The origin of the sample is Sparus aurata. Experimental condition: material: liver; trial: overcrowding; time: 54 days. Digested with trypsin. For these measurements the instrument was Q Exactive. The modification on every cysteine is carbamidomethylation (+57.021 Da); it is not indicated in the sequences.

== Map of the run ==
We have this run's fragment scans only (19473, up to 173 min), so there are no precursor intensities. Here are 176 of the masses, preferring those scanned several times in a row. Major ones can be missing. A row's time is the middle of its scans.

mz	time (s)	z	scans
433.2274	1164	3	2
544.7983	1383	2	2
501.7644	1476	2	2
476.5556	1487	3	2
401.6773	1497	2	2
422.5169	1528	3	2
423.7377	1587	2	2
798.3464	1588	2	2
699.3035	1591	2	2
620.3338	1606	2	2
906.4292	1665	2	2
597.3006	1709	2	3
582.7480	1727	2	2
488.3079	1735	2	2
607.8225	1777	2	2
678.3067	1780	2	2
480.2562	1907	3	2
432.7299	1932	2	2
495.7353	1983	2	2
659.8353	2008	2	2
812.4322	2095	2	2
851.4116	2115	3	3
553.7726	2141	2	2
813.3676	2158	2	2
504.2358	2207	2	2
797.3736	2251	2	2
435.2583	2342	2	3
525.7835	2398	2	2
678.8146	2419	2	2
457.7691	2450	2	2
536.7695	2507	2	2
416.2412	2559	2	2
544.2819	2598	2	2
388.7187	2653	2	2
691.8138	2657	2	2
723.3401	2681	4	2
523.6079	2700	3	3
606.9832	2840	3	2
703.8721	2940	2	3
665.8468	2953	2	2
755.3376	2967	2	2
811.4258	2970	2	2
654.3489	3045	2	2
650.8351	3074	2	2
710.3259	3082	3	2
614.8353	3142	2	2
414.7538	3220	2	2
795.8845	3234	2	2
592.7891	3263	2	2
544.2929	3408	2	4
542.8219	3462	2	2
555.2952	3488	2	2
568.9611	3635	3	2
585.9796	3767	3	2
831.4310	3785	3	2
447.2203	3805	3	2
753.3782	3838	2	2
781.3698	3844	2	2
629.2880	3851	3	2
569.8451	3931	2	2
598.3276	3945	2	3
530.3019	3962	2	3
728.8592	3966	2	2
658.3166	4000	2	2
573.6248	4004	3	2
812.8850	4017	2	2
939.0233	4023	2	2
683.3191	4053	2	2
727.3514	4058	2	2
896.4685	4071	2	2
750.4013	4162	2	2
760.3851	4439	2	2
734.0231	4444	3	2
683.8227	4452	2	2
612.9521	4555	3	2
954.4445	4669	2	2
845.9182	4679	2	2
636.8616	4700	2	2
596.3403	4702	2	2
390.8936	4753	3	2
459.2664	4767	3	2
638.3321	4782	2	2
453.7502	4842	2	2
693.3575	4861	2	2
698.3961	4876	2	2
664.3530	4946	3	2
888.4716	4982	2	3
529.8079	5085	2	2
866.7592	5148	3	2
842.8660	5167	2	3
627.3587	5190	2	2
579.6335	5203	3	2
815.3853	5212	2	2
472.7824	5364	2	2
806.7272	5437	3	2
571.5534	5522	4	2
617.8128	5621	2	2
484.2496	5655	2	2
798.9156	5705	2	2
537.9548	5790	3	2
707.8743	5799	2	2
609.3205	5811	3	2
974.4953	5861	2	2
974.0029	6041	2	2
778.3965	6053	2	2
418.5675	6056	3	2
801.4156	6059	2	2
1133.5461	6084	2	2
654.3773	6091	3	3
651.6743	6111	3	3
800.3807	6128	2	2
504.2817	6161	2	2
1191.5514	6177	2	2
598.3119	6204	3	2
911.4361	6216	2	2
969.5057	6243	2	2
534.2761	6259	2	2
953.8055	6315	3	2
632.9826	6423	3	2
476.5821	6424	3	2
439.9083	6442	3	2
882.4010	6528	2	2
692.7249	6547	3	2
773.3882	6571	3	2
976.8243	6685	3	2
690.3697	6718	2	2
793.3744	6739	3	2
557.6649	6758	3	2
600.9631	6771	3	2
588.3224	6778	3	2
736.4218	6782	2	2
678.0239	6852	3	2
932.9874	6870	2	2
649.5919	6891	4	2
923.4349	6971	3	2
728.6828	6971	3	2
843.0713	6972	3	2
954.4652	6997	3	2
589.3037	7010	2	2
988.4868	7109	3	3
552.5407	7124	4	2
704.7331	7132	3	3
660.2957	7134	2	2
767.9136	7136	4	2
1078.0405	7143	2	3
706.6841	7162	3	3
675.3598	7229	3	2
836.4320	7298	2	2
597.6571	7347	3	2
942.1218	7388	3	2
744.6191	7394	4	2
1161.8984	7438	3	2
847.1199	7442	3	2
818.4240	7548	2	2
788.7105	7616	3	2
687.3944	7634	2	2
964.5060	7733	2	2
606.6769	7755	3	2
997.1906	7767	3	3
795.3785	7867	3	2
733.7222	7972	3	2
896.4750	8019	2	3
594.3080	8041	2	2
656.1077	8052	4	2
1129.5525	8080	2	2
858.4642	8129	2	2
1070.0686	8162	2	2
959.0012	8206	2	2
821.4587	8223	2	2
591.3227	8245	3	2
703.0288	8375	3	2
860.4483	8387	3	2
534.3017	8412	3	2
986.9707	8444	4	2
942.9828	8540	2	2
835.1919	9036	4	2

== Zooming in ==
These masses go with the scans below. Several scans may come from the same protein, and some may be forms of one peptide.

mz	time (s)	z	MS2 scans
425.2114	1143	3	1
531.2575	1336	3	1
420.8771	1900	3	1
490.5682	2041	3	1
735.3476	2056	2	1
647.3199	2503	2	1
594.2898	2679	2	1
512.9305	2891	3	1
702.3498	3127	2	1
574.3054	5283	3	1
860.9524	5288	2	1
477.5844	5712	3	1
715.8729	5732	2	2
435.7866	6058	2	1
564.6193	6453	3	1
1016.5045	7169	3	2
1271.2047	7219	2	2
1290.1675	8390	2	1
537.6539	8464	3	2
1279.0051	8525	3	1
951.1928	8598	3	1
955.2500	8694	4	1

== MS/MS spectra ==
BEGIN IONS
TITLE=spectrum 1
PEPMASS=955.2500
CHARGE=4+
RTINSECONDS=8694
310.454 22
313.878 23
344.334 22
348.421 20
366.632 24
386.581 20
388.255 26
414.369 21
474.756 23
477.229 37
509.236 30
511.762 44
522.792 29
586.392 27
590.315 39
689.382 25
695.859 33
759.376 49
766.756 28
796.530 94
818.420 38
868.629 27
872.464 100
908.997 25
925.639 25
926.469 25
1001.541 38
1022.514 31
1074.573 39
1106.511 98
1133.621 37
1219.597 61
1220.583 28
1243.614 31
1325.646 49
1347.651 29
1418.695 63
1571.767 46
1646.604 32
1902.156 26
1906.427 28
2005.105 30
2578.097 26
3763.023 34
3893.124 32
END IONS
Putative peptide: [-17.0265]-QAPQTIHLPTGDTLDVFDAAERYQQSGVPLVVLAGK
Estimated confidence: tentative
Source protein: Cytoplasmic aconitate hydratase (ACO1, A0A671UBD4), if the peptide is right
Peak annotations: 388.255 -> y4; 509.236 -> b5; 586.392 -> y6; 759.376 -> b7; 796.530 -> y8; 872.464 -> b8; 1074.573 -> y20++; 1325.646 -> b13-H2O; 1571.767 -> b15

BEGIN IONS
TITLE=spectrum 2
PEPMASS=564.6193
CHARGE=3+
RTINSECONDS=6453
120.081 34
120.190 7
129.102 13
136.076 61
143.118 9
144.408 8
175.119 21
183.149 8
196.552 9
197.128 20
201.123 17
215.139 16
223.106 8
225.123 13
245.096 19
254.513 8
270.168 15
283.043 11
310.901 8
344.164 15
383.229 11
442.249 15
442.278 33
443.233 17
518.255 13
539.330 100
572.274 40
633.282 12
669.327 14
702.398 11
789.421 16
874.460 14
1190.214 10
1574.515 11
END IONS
Putative peptide: PM[+15.9949]VVEPFSSYPPLGR
Estimated confidence: leaning
Other contenders: P[+15.9949]MVVEPFSSYPPLGR - doubtful
Same sequence; the site is what is uncertain.
Source protein: Elongation factor 1-alpha (LOC115578802, A0A671YVJ2)
Peak annotations, taking the likeliest candidate: 120.081 -> imm. F; 136.076 -> imm. Y; 175.119 -> y1; 245.096 -> b2; 270.168 -> y5++; 344.164 -> b3; 442.278 -> y4; 443.233 -> b4; 539.330 -> y5; 572.274 -> b5; 669.327 -> b6; 702.398 -> y6; 789.421 -> y7

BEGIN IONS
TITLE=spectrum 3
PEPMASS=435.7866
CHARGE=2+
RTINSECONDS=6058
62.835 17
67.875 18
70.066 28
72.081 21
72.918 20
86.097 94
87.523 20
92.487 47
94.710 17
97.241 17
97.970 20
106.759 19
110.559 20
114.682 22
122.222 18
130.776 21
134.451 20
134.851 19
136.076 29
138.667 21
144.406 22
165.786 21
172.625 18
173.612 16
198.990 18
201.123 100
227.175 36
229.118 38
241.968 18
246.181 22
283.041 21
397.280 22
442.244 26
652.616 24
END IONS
Putative peptide: DLLLAVVK
Estimated confidence: leaning
Source protein: Annexin (ANXA5, A0A671YXJ0), if the peptide is right
Peak annotations: 72.081 -> imm. V; 86.097 -> imm. L/I; 201.123 -> a2; 229.118 -> b2; 246.181 -> y2; 397.280 -> LLAV internal

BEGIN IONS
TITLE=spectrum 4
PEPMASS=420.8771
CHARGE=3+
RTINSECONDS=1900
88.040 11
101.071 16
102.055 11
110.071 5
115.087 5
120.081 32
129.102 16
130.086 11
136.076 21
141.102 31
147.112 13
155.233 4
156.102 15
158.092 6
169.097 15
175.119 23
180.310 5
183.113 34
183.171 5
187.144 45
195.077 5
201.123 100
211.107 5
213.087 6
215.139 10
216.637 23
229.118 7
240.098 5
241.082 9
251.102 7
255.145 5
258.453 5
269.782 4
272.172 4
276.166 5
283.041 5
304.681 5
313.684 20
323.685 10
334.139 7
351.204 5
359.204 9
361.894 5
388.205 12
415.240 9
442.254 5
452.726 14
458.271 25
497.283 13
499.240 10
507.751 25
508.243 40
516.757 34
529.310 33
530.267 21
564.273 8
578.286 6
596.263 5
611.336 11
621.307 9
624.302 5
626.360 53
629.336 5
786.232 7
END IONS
Putative peptide: DIQEEVDRTR
Estimated confidence: confident
Source protein: Leucine-rich repeat-containing protein 59 (lrrc59, A0A671X8Q0)
Peak annotations: 88.040 -> a1; 101.071 -> imm. Q; 102.055 -> imm. E; 158.092 -> y1-NH3; 175.119 -> y1; 201.123 -> a2; 211.107 -> b2-H2O; 216.637 -> y3++; 229.118 -> b2; 276.166 -> y2; 323.685 -> y5++; 388.205 -> y6++; 415.240 -> y3-NH3; 452.726 -> y7++; 507.751 -> y8-H2O++; 508.243 -> y8-NH3++; 516.757 -> y8++; 530.267 -> y4-NH3; 629.336 -> y5-NH3

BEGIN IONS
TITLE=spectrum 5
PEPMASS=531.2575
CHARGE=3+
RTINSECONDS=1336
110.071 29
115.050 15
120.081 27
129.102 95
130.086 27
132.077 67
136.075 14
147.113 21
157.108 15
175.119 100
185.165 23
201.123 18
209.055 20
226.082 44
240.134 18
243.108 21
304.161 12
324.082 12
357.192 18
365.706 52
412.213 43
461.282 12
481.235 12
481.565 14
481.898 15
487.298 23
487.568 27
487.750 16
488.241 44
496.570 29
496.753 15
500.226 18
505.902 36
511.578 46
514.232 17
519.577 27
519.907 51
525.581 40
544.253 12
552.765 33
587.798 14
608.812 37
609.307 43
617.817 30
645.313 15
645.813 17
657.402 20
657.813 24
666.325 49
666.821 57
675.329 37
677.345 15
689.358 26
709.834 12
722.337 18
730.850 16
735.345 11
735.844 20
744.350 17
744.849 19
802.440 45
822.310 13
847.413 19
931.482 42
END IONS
Putative peptide: NQDLEFDRNRER
Estimated confidence: confident
Source protein: Cytoplasmic aconitate hydratase (ACO1, A0A671UBD4)
Peak annotations: 120.081 -> imm. F; 157.108 -> y1-H2O; 175.119 -> y1; 226.082 -> b2-NH3; 243.108 -> b2; 304.161 -> y2; 357.192 -> y5-NH3++; 365.706 -> y5++; 412.213 -> y9+++; 487.750 -> y7-H2O++; 488.241 -> y7-NH3++; 496.753 -> y7++; 525.581 -> precursor-NH3+++; 552.765 -> y8-NH3++; 608.812 -> y9-H2O++; 609.307 -> y9-NH3++; 617.817 -> y9++; 666.325 -> y10-H2O++; 666.821 -> y10-NH3++; 675.329 -> y10++; 730.850 -> y11-NH3++

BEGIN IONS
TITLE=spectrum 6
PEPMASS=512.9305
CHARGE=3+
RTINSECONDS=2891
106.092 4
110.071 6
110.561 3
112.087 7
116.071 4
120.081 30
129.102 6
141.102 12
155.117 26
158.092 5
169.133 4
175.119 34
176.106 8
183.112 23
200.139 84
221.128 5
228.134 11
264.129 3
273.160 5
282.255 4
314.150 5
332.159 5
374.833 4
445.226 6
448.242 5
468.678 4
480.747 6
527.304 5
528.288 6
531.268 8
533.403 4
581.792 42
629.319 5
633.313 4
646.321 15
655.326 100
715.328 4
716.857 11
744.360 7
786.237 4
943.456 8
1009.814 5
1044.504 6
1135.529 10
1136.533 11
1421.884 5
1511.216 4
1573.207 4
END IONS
Putative peptide: NIFTTAQSERVDR
Estimated confidence: confident
Source protein: Sulfotransferase (LOC115575714, A0A671Z0J8)
Peak annotations: 112.087 -> imm. R-NH3; 120.081 -> imm. F; 158.092 -> y1-NH3; 175.119 -> y1; 200.139 -> a2; 228.134 -> b2; 273.160 -> y4++; 445.226 -> y7++; 480.747 -> y8++; 527.304 -> y4-H2O; 528.288 -> y4-NH3; 531.268 -> y9++; 581.792 -> y10++; 646.321 -> y11-H2O++; 655.326 -> y11++; 744.360 -> y6-NH3; 943.456 -> y8-NH3; 1044.504 -> y9-NH3

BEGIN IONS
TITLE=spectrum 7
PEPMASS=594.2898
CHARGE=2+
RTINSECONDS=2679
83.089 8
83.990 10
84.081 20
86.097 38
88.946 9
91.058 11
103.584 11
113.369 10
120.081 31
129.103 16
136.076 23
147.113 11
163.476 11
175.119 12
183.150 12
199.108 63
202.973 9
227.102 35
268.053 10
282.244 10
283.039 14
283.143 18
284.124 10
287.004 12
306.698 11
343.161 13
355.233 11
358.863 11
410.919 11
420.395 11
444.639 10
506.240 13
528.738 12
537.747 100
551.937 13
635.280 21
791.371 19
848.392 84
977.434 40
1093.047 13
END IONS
Putative peptide: IPEGGVEEMAR
Estimated confidence: confident
Source protein: Enoyl-CoA delta isomerase 2 (ECI2, A0A671YF58)
Peak annotations: 86.097 -> imm. L/I; 175.119 -> y1; 183.150 -> a2; 199.108 -> PE-CO internal; 227.102 -> PE internal; 284.124 -> PEG internal; 343.161 -> EGGV internal; 506.240 -> y4; 528.738 -> y10-H2O++; 537.747 -> y10++; 635.280 -> y5; 791.371 -> y7; 848.392 -> y8; 977.434 -> y9

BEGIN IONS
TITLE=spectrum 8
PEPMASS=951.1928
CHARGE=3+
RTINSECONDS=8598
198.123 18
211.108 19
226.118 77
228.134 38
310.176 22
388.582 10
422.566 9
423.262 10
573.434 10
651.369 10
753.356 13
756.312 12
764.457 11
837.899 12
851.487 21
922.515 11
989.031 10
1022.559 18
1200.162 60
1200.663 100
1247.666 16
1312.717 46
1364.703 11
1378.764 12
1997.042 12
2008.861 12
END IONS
Putative peptide: VQPQPVSARPTVVDINDLASLVEIYK
Estimated confidence: fairly confident
Source protein: Acyl-coenzyme A oxidase (ACOX1, A0A671YGZ3)
Peak annotations: 198.123 -> QP-CO internal; 211.108 -> b2-NH3; 226.118 -> QP internal; 228.134 -> b2; 310.176 -> y2; 423.262 -> y3; 651.369 -> y5; 764.457 -> y6; 851.487 -> y7; 1200.162 -> y22++; 1200.663 -> y22++ isotope; 1312.717 -> y24++

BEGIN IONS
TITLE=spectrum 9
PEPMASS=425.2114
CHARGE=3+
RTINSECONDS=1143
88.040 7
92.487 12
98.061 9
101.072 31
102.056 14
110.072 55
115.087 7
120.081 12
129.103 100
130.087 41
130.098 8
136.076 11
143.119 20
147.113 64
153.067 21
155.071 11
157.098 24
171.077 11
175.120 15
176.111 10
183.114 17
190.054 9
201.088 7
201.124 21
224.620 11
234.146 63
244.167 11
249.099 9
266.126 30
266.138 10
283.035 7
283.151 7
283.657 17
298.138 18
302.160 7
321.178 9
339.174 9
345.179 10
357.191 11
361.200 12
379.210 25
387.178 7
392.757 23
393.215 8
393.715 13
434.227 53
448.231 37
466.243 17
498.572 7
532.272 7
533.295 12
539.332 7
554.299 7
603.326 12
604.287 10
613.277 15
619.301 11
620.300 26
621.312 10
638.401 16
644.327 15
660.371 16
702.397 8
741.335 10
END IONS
Putative peptide: HQISM[+15.9949]QVAESK
Estimated confidence: confident
Source protein: 1-acylglycerol-3-phosphate O-acyltransferase 3 (AGPAT3, A0A671XDA4)
Peak annotations: 101.072 -> imm. Q; 102.056 -> imm. E; 110.072 -> imm. H; 129.103 -> y1-H2O; 130.087 -> y1-NH3; 147.113 -> y1; 183.114 -> IS-H2O internal; 201.088 -> AE internal; 201.124 -> IS internal; 224.620 -> b4-H2O++; 234.146 -> y2; 249.099 -> b2-NH3; 266.126 -> b2; 298.138 -> b5-H2O++; 345.179 -> y3-H2O; 361.200 -> b3-H2O; 379.210 -> b3; 434.227 -> y4; 448.231 -> b4-H2O; 466.243 -> b4; 533.295 -> y5; 613.277 -> b5; 644.327 -> y6-NH3; 741.335 -> b6

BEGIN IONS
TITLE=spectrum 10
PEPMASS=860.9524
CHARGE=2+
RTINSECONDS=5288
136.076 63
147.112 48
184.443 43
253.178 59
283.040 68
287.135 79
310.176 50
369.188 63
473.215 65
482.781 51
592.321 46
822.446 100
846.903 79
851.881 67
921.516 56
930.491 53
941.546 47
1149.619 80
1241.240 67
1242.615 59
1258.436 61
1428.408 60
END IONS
Putative peptide: SAQWVEVVGRDAIYK
Estimated confidence: confident
Source protein: Pterin-4-alpha-carbinolamine dehydratase (PCBD1, A0A671XME6)
Peak annotations: 136.076 -> imm. Y; 147.112 -> y1; 287.135 -> b3; 310.176 -> y2; 473.215 -> b4; 822.446 -> y7; 921.516 -> y8; 1149.619 -> y10

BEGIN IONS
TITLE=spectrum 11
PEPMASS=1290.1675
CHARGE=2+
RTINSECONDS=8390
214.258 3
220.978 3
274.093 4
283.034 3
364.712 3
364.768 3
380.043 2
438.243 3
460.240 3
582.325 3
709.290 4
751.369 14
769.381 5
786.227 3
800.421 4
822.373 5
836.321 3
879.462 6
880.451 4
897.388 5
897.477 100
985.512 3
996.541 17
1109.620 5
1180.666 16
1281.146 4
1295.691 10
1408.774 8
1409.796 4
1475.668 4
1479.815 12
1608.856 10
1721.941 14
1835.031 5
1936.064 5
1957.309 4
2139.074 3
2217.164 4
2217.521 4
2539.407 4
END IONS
Putative peptide: EGNANGTTLLEALDAIVPPSRPTDK
Estimated confidence: confident
Source protein: Elongation factor 1-alpha (LOC115578802, A0A671YVJ2)
Peak annotations: 438.243 -> PPSR internal; 460.240 -> y4; 800.421 -> y7; 879.462 -> y8-H2O; 880.451 -> y8-NH3; 897.477 -> y8; 996.541 -> y9; 1109.620 -> y10; 1180.666 -> y11; 1295.691 -> y12; 1408.774 -> y13; 1479.815 -> y14; 1608.856 -> y15; 1721.941 -> y16; 1835.031 -> y17; 1936.064 -> y18; 2217.164 -> b22

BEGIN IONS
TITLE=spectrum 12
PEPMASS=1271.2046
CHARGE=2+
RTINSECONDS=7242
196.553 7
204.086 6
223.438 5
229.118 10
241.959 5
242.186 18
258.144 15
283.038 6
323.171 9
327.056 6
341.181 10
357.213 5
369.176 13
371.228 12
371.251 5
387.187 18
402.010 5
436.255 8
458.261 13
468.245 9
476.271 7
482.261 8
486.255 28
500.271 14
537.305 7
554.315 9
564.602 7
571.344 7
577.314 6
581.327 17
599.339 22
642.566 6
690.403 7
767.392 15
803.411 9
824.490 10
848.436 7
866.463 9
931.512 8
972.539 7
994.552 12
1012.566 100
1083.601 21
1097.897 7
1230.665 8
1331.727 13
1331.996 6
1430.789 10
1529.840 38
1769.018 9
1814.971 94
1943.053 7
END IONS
Putative peptide: VETGVLKPGMVVTFAPPQLTTEVK
Estimated confidence: confident
Source protein: Elongation factor 1-alpha (LOC115578802, A0A671YVJ2)
Peak annotations: 229.118 -> b2; 242.186 -> LK internal; 258.144 -> TGV internal; 323.171 -> PPQ internal; 357.213 -> y3-H2O; 369.176 -> b4-H2O; 371.228 -> TGVL internal; 387.187 -> b4; 436.255 -> PPQL internal; 458.261 -> y4-H2O; 468.245 -> b5-H2O; 476.271 -> y4; 486.255 -> b5; 537.305 -> PPQLT internal; 571.344 -> a6; 577.314 -> y5; 581.327 -> b6-H2O; 599.339 -> b6; 690.403 -> y6; 824.490 -> b8; 1083.601 -> y10; 1230.665 -> y11; 1331.727 -> y12; 1430.789 -> y13; 1529.840 -> b15; 1814.971 -> y17; 1943.053 -> y18

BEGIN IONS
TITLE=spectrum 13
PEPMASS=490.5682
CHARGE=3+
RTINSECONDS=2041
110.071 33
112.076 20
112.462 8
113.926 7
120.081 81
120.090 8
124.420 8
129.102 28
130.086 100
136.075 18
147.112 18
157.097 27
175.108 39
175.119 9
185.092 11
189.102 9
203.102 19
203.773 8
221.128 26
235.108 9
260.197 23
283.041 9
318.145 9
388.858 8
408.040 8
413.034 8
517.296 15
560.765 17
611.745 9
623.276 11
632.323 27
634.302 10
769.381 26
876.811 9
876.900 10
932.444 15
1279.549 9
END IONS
Putative peptide: TTFSTYHDEQLK
Estimated confidence: confident
Source protein: Phytanoyl-CoA dioxygenase domain-containing protein 1 (PHYHD1, A0A671W6S3)
Peak annotations: 110.071 -> imm. H; 120.081 -> imm. F; 129.102 -> y1-H2O; 130.086 -> y1-NH3; 136.075 -> imm. Y; 147.112 -> y1; 175.108 -> a2; 185.092 -> b2-H2O; 203.102 -> b2; 235.108 -> FS internal; 260.197 -> y2; 517.296 -> y4; 560.765 -> y9++; 632.323 -> y5; 634.302 -> y10++; 769.381 -> y6; 932.444 -> y7

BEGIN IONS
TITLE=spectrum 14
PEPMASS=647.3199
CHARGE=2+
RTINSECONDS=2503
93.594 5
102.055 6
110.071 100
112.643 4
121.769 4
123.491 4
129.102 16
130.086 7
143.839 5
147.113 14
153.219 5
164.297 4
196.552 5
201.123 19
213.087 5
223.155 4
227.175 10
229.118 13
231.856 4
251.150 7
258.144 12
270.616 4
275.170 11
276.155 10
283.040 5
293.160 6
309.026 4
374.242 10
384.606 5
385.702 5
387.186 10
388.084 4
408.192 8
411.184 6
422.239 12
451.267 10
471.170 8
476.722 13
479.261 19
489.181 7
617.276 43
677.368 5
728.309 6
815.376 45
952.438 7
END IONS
Putative peptide: DLLHPTPDEEK
Estimated confidence: confident
Source protein: 40S ribosomal protein S27 (rps27.2, A0A671WDT8)
Peak annotations: 102.055 -> imm. E; 110.071 -> imm. H; 129.102 -> y1-H2O; 130.086 -> y1-NH3; 147.113 -> y1; 201.123 -> a2; 213.087 -> PD internal; 223.155 -> LH-CO internal; 227.175 -> LL internal; 229.118 -> b2; 251.150 -> LH internal; 258.144 -> y2-H2O; 276.155 -> y2; 387.186 -> y3-H2O; 408.192 -> y7++; 411.184 -> PTPD internal; 451.267 -> a4; 471.170 -> PDEE internal; 476.722 -> y8++; 479.261 -> b4; 617.276 -> y5; 677.368 -> b6; 815.376 -> y7; 952.438 -> y8

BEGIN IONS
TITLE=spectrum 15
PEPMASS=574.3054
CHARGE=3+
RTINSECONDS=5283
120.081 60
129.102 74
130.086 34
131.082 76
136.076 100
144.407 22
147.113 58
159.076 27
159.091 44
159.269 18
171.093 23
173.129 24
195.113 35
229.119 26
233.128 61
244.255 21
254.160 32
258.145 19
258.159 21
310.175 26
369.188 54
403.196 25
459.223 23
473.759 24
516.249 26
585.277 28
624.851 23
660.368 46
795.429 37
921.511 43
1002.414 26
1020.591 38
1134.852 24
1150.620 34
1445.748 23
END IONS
The same neutral mass as scan 10, at another charge and at about the same time. Shared peaks include scan 10's y1, y2 and y8.
Putative peptide: SAQWVEVVGRDAIYK
Estimated confidence: fairly confident
Source protein: Pterin-4-alpha-carbinolamine dehydratase (PCBD1, A0A671XME6)
Peak annotations: 129.102 -> y1-H2O; 130.086 -> y1-NH3; 131.082 -> a2; 136.076 -> imm. Y; 147.113 -> y1; 159.076 -> b2; 159.091 -> imm. W; 310.175 -> y2; 624.851 -> y11++; 921.511 -> y8; 1020.591 -> y9

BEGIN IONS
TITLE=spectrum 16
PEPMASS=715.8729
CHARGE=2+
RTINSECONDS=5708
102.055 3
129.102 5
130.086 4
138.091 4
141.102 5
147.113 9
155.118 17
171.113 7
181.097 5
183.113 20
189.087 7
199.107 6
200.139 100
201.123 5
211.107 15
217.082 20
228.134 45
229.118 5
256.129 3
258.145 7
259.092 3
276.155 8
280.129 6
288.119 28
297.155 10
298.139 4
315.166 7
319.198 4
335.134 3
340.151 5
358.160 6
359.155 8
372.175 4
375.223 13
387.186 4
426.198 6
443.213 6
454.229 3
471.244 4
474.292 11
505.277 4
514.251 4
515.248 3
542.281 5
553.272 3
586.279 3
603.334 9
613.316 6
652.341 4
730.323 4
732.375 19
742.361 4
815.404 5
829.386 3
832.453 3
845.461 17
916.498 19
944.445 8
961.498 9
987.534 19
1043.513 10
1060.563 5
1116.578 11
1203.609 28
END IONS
Putative peptide: NLSEAAIEEVVEK
Estimated confidence: confident
Source protein: Sulfotransferase (LOC115575714, A0A671Z0J8)
Peak annotations: 102.055 -> imm. E; 129.102 -> y1-H2O; 130.086 -> y1-NH3; 147.113 -> y1; 183.113 -> LS-H2O internal; 189.087 -> SE-CO internal; 200.139 -> a2; 201.123 -> LS internal; 211.107 -> b2-NH3; 217.082 -> SE internal; 228.134 -> b2; 229.118 -> EV internal; 258.145 -> y2-H2O; 259.092 -> EE internal; 276.155 -> y2; 288.119 -> SEA internal; 297.155 -> b3-H2O; 298.139 -> b3-NH3; 315.166 -> b3; 340.151 -> EEV-H2O internal; 358.160 -> EEV internal; 359.155 -> SEAA internal; 372.175 -> IEE internal; 375.223 -> y3; 426.198 -> b4-H2O; 443.213 -> AIEE internal; 471.244 -> IEEV internal; 474.292 -> y4; 515.248 -> b5; 586.279 -> b6; 603.334 -> y5; 732.375 -> y6; 845.461 -> y7; 916.498 -> y8; 987.534 -> y9; 1116.578 -> y10; 1203.609 -> y11

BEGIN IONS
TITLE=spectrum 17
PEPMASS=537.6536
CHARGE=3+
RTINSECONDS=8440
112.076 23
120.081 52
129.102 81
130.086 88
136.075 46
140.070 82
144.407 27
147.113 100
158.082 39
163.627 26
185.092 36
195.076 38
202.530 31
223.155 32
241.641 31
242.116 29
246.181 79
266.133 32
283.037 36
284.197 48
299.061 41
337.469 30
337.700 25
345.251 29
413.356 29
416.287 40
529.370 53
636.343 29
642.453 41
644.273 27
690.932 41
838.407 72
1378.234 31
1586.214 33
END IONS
Putative peptide: ETSGPLRDLLLAVVK
Estimated confidence: confident
Source protein: Annexin (ANXA5, A0A671YXJ0)
Peak annotations: 129.102 -> y1-H2O; 130.086 -> y1-NH3; 147.113 -> y1; 242.116 -> SGP internal; 246.181 -> y2; 284.197 -> LAV internal; 345.251 -> y3; 416.287 -> y4; 529.370 -> y5; 642.453 -> y6; 690.932 -> y13++; 838.407 -> b8-H2O

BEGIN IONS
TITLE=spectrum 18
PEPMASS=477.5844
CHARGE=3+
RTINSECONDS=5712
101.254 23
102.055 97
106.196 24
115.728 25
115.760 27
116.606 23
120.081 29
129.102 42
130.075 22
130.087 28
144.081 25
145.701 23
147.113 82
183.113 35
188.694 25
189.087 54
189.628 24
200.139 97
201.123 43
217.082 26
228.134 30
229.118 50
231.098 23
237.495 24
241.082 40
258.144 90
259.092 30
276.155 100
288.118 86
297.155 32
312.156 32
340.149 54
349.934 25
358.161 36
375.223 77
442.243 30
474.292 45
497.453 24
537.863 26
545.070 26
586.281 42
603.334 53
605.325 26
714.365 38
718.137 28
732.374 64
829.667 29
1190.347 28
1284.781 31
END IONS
The same neutral mass as scan 16, at another charge and at about the same time. Shared peaks include scan 16's b2, b6, y1, y2, y3, y4, y5 and y6.
Putative peptide: NLSEAAIEEVVEK
Estimated confidence: confident
Source protein: Sulfotransferase (LOC115575714, A0A671Z0J8)
Peak annotations: 102.055 -> imm. E; 129.102 -> y1-H2O; 130.087 -> y1-NH3; 147.113 -> y1; 200.139 -> a2; 228.134 -> b2; 258.144 -> y2-H2O; 276.155 -> y2; 288.118 -> SEA internal; 297.155 -> b3-H2O; 340.149 -> EEV-H2O internal; 358.161 -> EEV internal; 375.223 -> y3; 474.292 -> y4; 586.281 -> b6; 603.334 -> y5; 714.365 -> y6-H2O; 732.374 -> y6

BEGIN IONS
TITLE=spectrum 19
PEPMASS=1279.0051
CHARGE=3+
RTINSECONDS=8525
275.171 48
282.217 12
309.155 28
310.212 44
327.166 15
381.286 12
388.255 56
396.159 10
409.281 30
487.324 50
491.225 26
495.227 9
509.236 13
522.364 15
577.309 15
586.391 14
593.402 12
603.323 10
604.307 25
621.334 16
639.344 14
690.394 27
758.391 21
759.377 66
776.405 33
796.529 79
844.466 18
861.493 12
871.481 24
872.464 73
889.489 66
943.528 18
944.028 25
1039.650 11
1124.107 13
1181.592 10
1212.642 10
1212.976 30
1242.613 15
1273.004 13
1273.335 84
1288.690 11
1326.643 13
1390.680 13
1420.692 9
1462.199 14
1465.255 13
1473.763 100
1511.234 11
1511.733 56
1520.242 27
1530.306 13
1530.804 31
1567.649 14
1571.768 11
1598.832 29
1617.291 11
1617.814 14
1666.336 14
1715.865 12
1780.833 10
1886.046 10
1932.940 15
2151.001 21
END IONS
Putative peptide: QAPQTIHLPTGDTLDVFDAAERYQQSGVPLVVLAGK
Estimated confidence: fairly confident
Source protein: Cytoplasmic aconitate hydratase (ACO1, A0A671UBD4)
Peak annotations: 275.171 -> y3; 309.155 -> PQT-H2O internal; 310.212 -> VPL internal; 327.166 -> PQT internal; 388.255 -> y4; 409.281 -> VPLV internal; 487.324 -> y5; 509.236 -> b5-NH3; 522.364 -> PLVVL internal; 577.309 -> PQTIH internal; 586.391 -> y6; 593.402 -> PLVVLA internal; 621.334 -> b6-H2O; 639.344 -> b6; 690.394 -> PQTIHL internal; 758.391 -> b7-H2O; 759.377 -> b7-NH3; 776.405 -> b7; 796.529 -> y8; 861.493 -> a8; 871.481 -> b8-H2O; 872.464 -> b8-NH3; 889.489 -> b8; 943.528 -> y18++; 944.028 -> y18++ isotope; 1039.650 -> y11; 1124.107 -> y21++; 1212.642 -> y34+++; 1212.976 -> y34+++ isotope; 1242.613 -> b12-NH3; 1273.004 -> precursor-H2O+++; 1273.335 -> precursor-NH3+++; 1288.690 -> y24++; 1462.199 -> b27-NH3++; 1465.255 -> y28-NH3++; 1473.763 -> b14; 1511.234 -> b28-H2O++; 1511.733 -> b28-NH3++; 1520.242 -> b28++; 1530.306 -> y29++; 1530.804 -> y29++ isotope; 1571.768 -> b15-NH3; 1598.832 -> y30++; 1666.336 -> b31-NH3++; 1715.865 -> b32-NH3++; 1886.046 -> y18; 1932.940 -> b18-NH3

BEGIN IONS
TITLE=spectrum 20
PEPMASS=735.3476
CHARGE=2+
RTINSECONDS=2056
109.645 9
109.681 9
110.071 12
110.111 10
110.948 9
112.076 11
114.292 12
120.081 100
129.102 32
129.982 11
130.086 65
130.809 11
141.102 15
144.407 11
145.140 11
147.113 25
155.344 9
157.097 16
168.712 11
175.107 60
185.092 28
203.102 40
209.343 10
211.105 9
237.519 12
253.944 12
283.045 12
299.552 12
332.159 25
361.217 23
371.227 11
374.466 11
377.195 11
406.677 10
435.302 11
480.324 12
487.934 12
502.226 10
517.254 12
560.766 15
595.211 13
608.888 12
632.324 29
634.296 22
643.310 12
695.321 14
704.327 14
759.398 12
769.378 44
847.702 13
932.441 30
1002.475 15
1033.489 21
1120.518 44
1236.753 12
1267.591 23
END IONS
The same neutral mass as scan 13, in a different charge state and at about the same time. Recurring here: that scan's b2, y1, y5, y6, y7, y9++ and y10++.
Putative peptide: TTFSTYHDEQLK
Estimated confidence: confident
Source protein: Phytanoyl-CoA dioxygenase domain-containing protein 1 (PHYHD1, A0A671W6S3)
Peak annotations: 110.071 -> imm. H; 120.081 -> imm. F; 129.102 -> y1-H2O; 130.086 -> y1-NH3; 147.113 -> y1; 175.107 -> a2; 185.092 -> b2-H2O; 203.102 -> b2; 332.159 -> b3-H2O; 371.227 -> y3-NH3; 517.254 -> y8++; 560.766 -> y9++; 632.324 -> y5; 634.296 -> y10++; 769.378 -> y6; 932.441 -> y7; 1033.489 -> y8; 1120.518 -> y9; 1267.591 -> y10

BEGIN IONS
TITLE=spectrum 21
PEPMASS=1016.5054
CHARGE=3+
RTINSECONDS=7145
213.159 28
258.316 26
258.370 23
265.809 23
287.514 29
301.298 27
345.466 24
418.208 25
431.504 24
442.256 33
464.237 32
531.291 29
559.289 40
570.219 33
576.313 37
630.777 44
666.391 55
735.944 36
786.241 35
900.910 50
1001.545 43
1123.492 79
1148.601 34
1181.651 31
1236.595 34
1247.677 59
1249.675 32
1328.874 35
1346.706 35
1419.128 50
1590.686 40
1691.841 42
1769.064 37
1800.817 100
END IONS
Putative peptide: KIGYNPASVAFVPISGWHGDNMLETSEK
Estimated confidence: fairly confident
Source protein: Elongation factor 1-alpha (LOC115578802, A0A671YVJ2)
Peak annotations: 464.237 -> y4; 559.289 -> b5-NH3; 576.313 -> b5; 630.777 -> y11++; 900.910 -> y16++; 1001.545 -> b10; 1123.492 -> y10; 1148.601 -> b11; 1236.595 -> y23++; 1247.677 -> b12; 1590.686 -> y14; 1800.817 -> y16

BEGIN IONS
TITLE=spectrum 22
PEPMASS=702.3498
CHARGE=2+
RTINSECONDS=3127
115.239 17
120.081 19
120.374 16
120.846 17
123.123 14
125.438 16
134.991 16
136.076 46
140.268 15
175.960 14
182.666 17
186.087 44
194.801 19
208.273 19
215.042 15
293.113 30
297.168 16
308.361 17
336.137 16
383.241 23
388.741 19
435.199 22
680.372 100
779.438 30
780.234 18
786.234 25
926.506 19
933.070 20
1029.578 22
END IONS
Putative peptide: ANYEFVPEAHVK
Estimated confidence: fairly confident
Source protein: a variant or close relative of Sulfotransferase (LOC115575714, A0A671Z0J8)
Peak annotations: 120.081 -> imm. F; 136.076 -> imm. Y; 186.087 -> b2; 293.113 -> YE internal; 383.241 -> y3; 435.199 -> PEAH internal; 680.372 -> y6; 779.438 -> y7; 926.506 -> y8

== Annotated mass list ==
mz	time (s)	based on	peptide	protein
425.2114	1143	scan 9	HQISM[+15.9949]QVAESK	AGPAT3
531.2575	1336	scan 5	NQDLEFDRNRER	ACO1
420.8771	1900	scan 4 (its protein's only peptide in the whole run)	DIQEEVDRTR	lrrc59 (rests on one peptide)
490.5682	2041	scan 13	TTFSTYHDEQLK	PHYHD1
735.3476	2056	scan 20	TTFSTYHDEQLK	PHYHD1
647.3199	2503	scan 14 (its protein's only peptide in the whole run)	DLLHPTPDEEK	rps27.2 (rests on one peptide)
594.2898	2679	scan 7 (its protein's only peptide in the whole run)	IPEGGVEEMAR	ECI2 (rests on one peptide)
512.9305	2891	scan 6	NIFTTAQSERVDR	Sulfotransferase (A0A671Z0J8)
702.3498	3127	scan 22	ANYEFVPEAHVK	a variant or close relative of Sulfotransferase (A0A671Z0J8)
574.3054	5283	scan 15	SAQWVEVVGRDAIYK	PCBD1
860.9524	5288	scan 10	SAQWVEVVGRDAIYK	PCBD1
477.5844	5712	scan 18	NLSEAAIEEVVEK	Sulfotransferase (A0A671Z0J8)
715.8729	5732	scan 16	NLSEAAIEEVVEK	Sulfotransferase (A0A671Z0J8)
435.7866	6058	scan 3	DLLLAVVK (uncertain)	ANXA5, if the peptide is right
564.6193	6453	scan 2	PM[+15.9949]VVEPFSSYPPLGR (site uncertain)	Elongation factor 1-alpha (A0A671YVJ2)
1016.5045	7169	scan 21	KIGYNPASVAFVPISGWHGDNMLETSEK	Elongation factor 1-alpha (A0A671YVJ2)
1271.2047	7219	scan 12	VETGVLKPGMVVTFAPPQLTTEVK	Elongation factor 1-alpha (A0A671YVJ2)
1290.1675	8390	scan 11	EGNANGTTLLEALDAIVPPSRPTDK	Elongation factor 1-alpha (A0A671YVJ2)
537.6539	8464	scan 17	ETSGPLRDLLLAVVK	ANXA5
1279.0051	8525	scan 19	QAPQTIHLPTGDTLDVFDAAERYQQSGVPLVVLAGK	ACO1
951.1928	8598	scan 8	VQPQPVSARPTVVDINDLASLVEIYK	ACOX1
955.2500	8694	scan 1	[-17.0265]-QAPQTIHLPTGDTLDVFDAAERYQQSGVPLVVLAGK (uncertain)	ACO1, if the peptide is right

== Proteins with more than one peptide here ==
- Scans 2, 11, 12 and 21: 4 peptides of Elongation factor 1-alpha (LOC115578802, A0A671YVJ2). These scans cover residues 180-207, 220-244, 267-290 and 409-423 of its 462 residues.
- Scans 5 and 19: 2 peptides of Cytoplasmic aconitate hydratase (ACO1, A0A671UBD4). These scans cover residues 155-166 and 750-785 of its 903 residues. Scan 1 may belong here too.
- Scans 6, 16, 18 and 22: 3 peptides of Sulfotransferase (LOC115575714, A0A671Z0J8) or of its close relatives.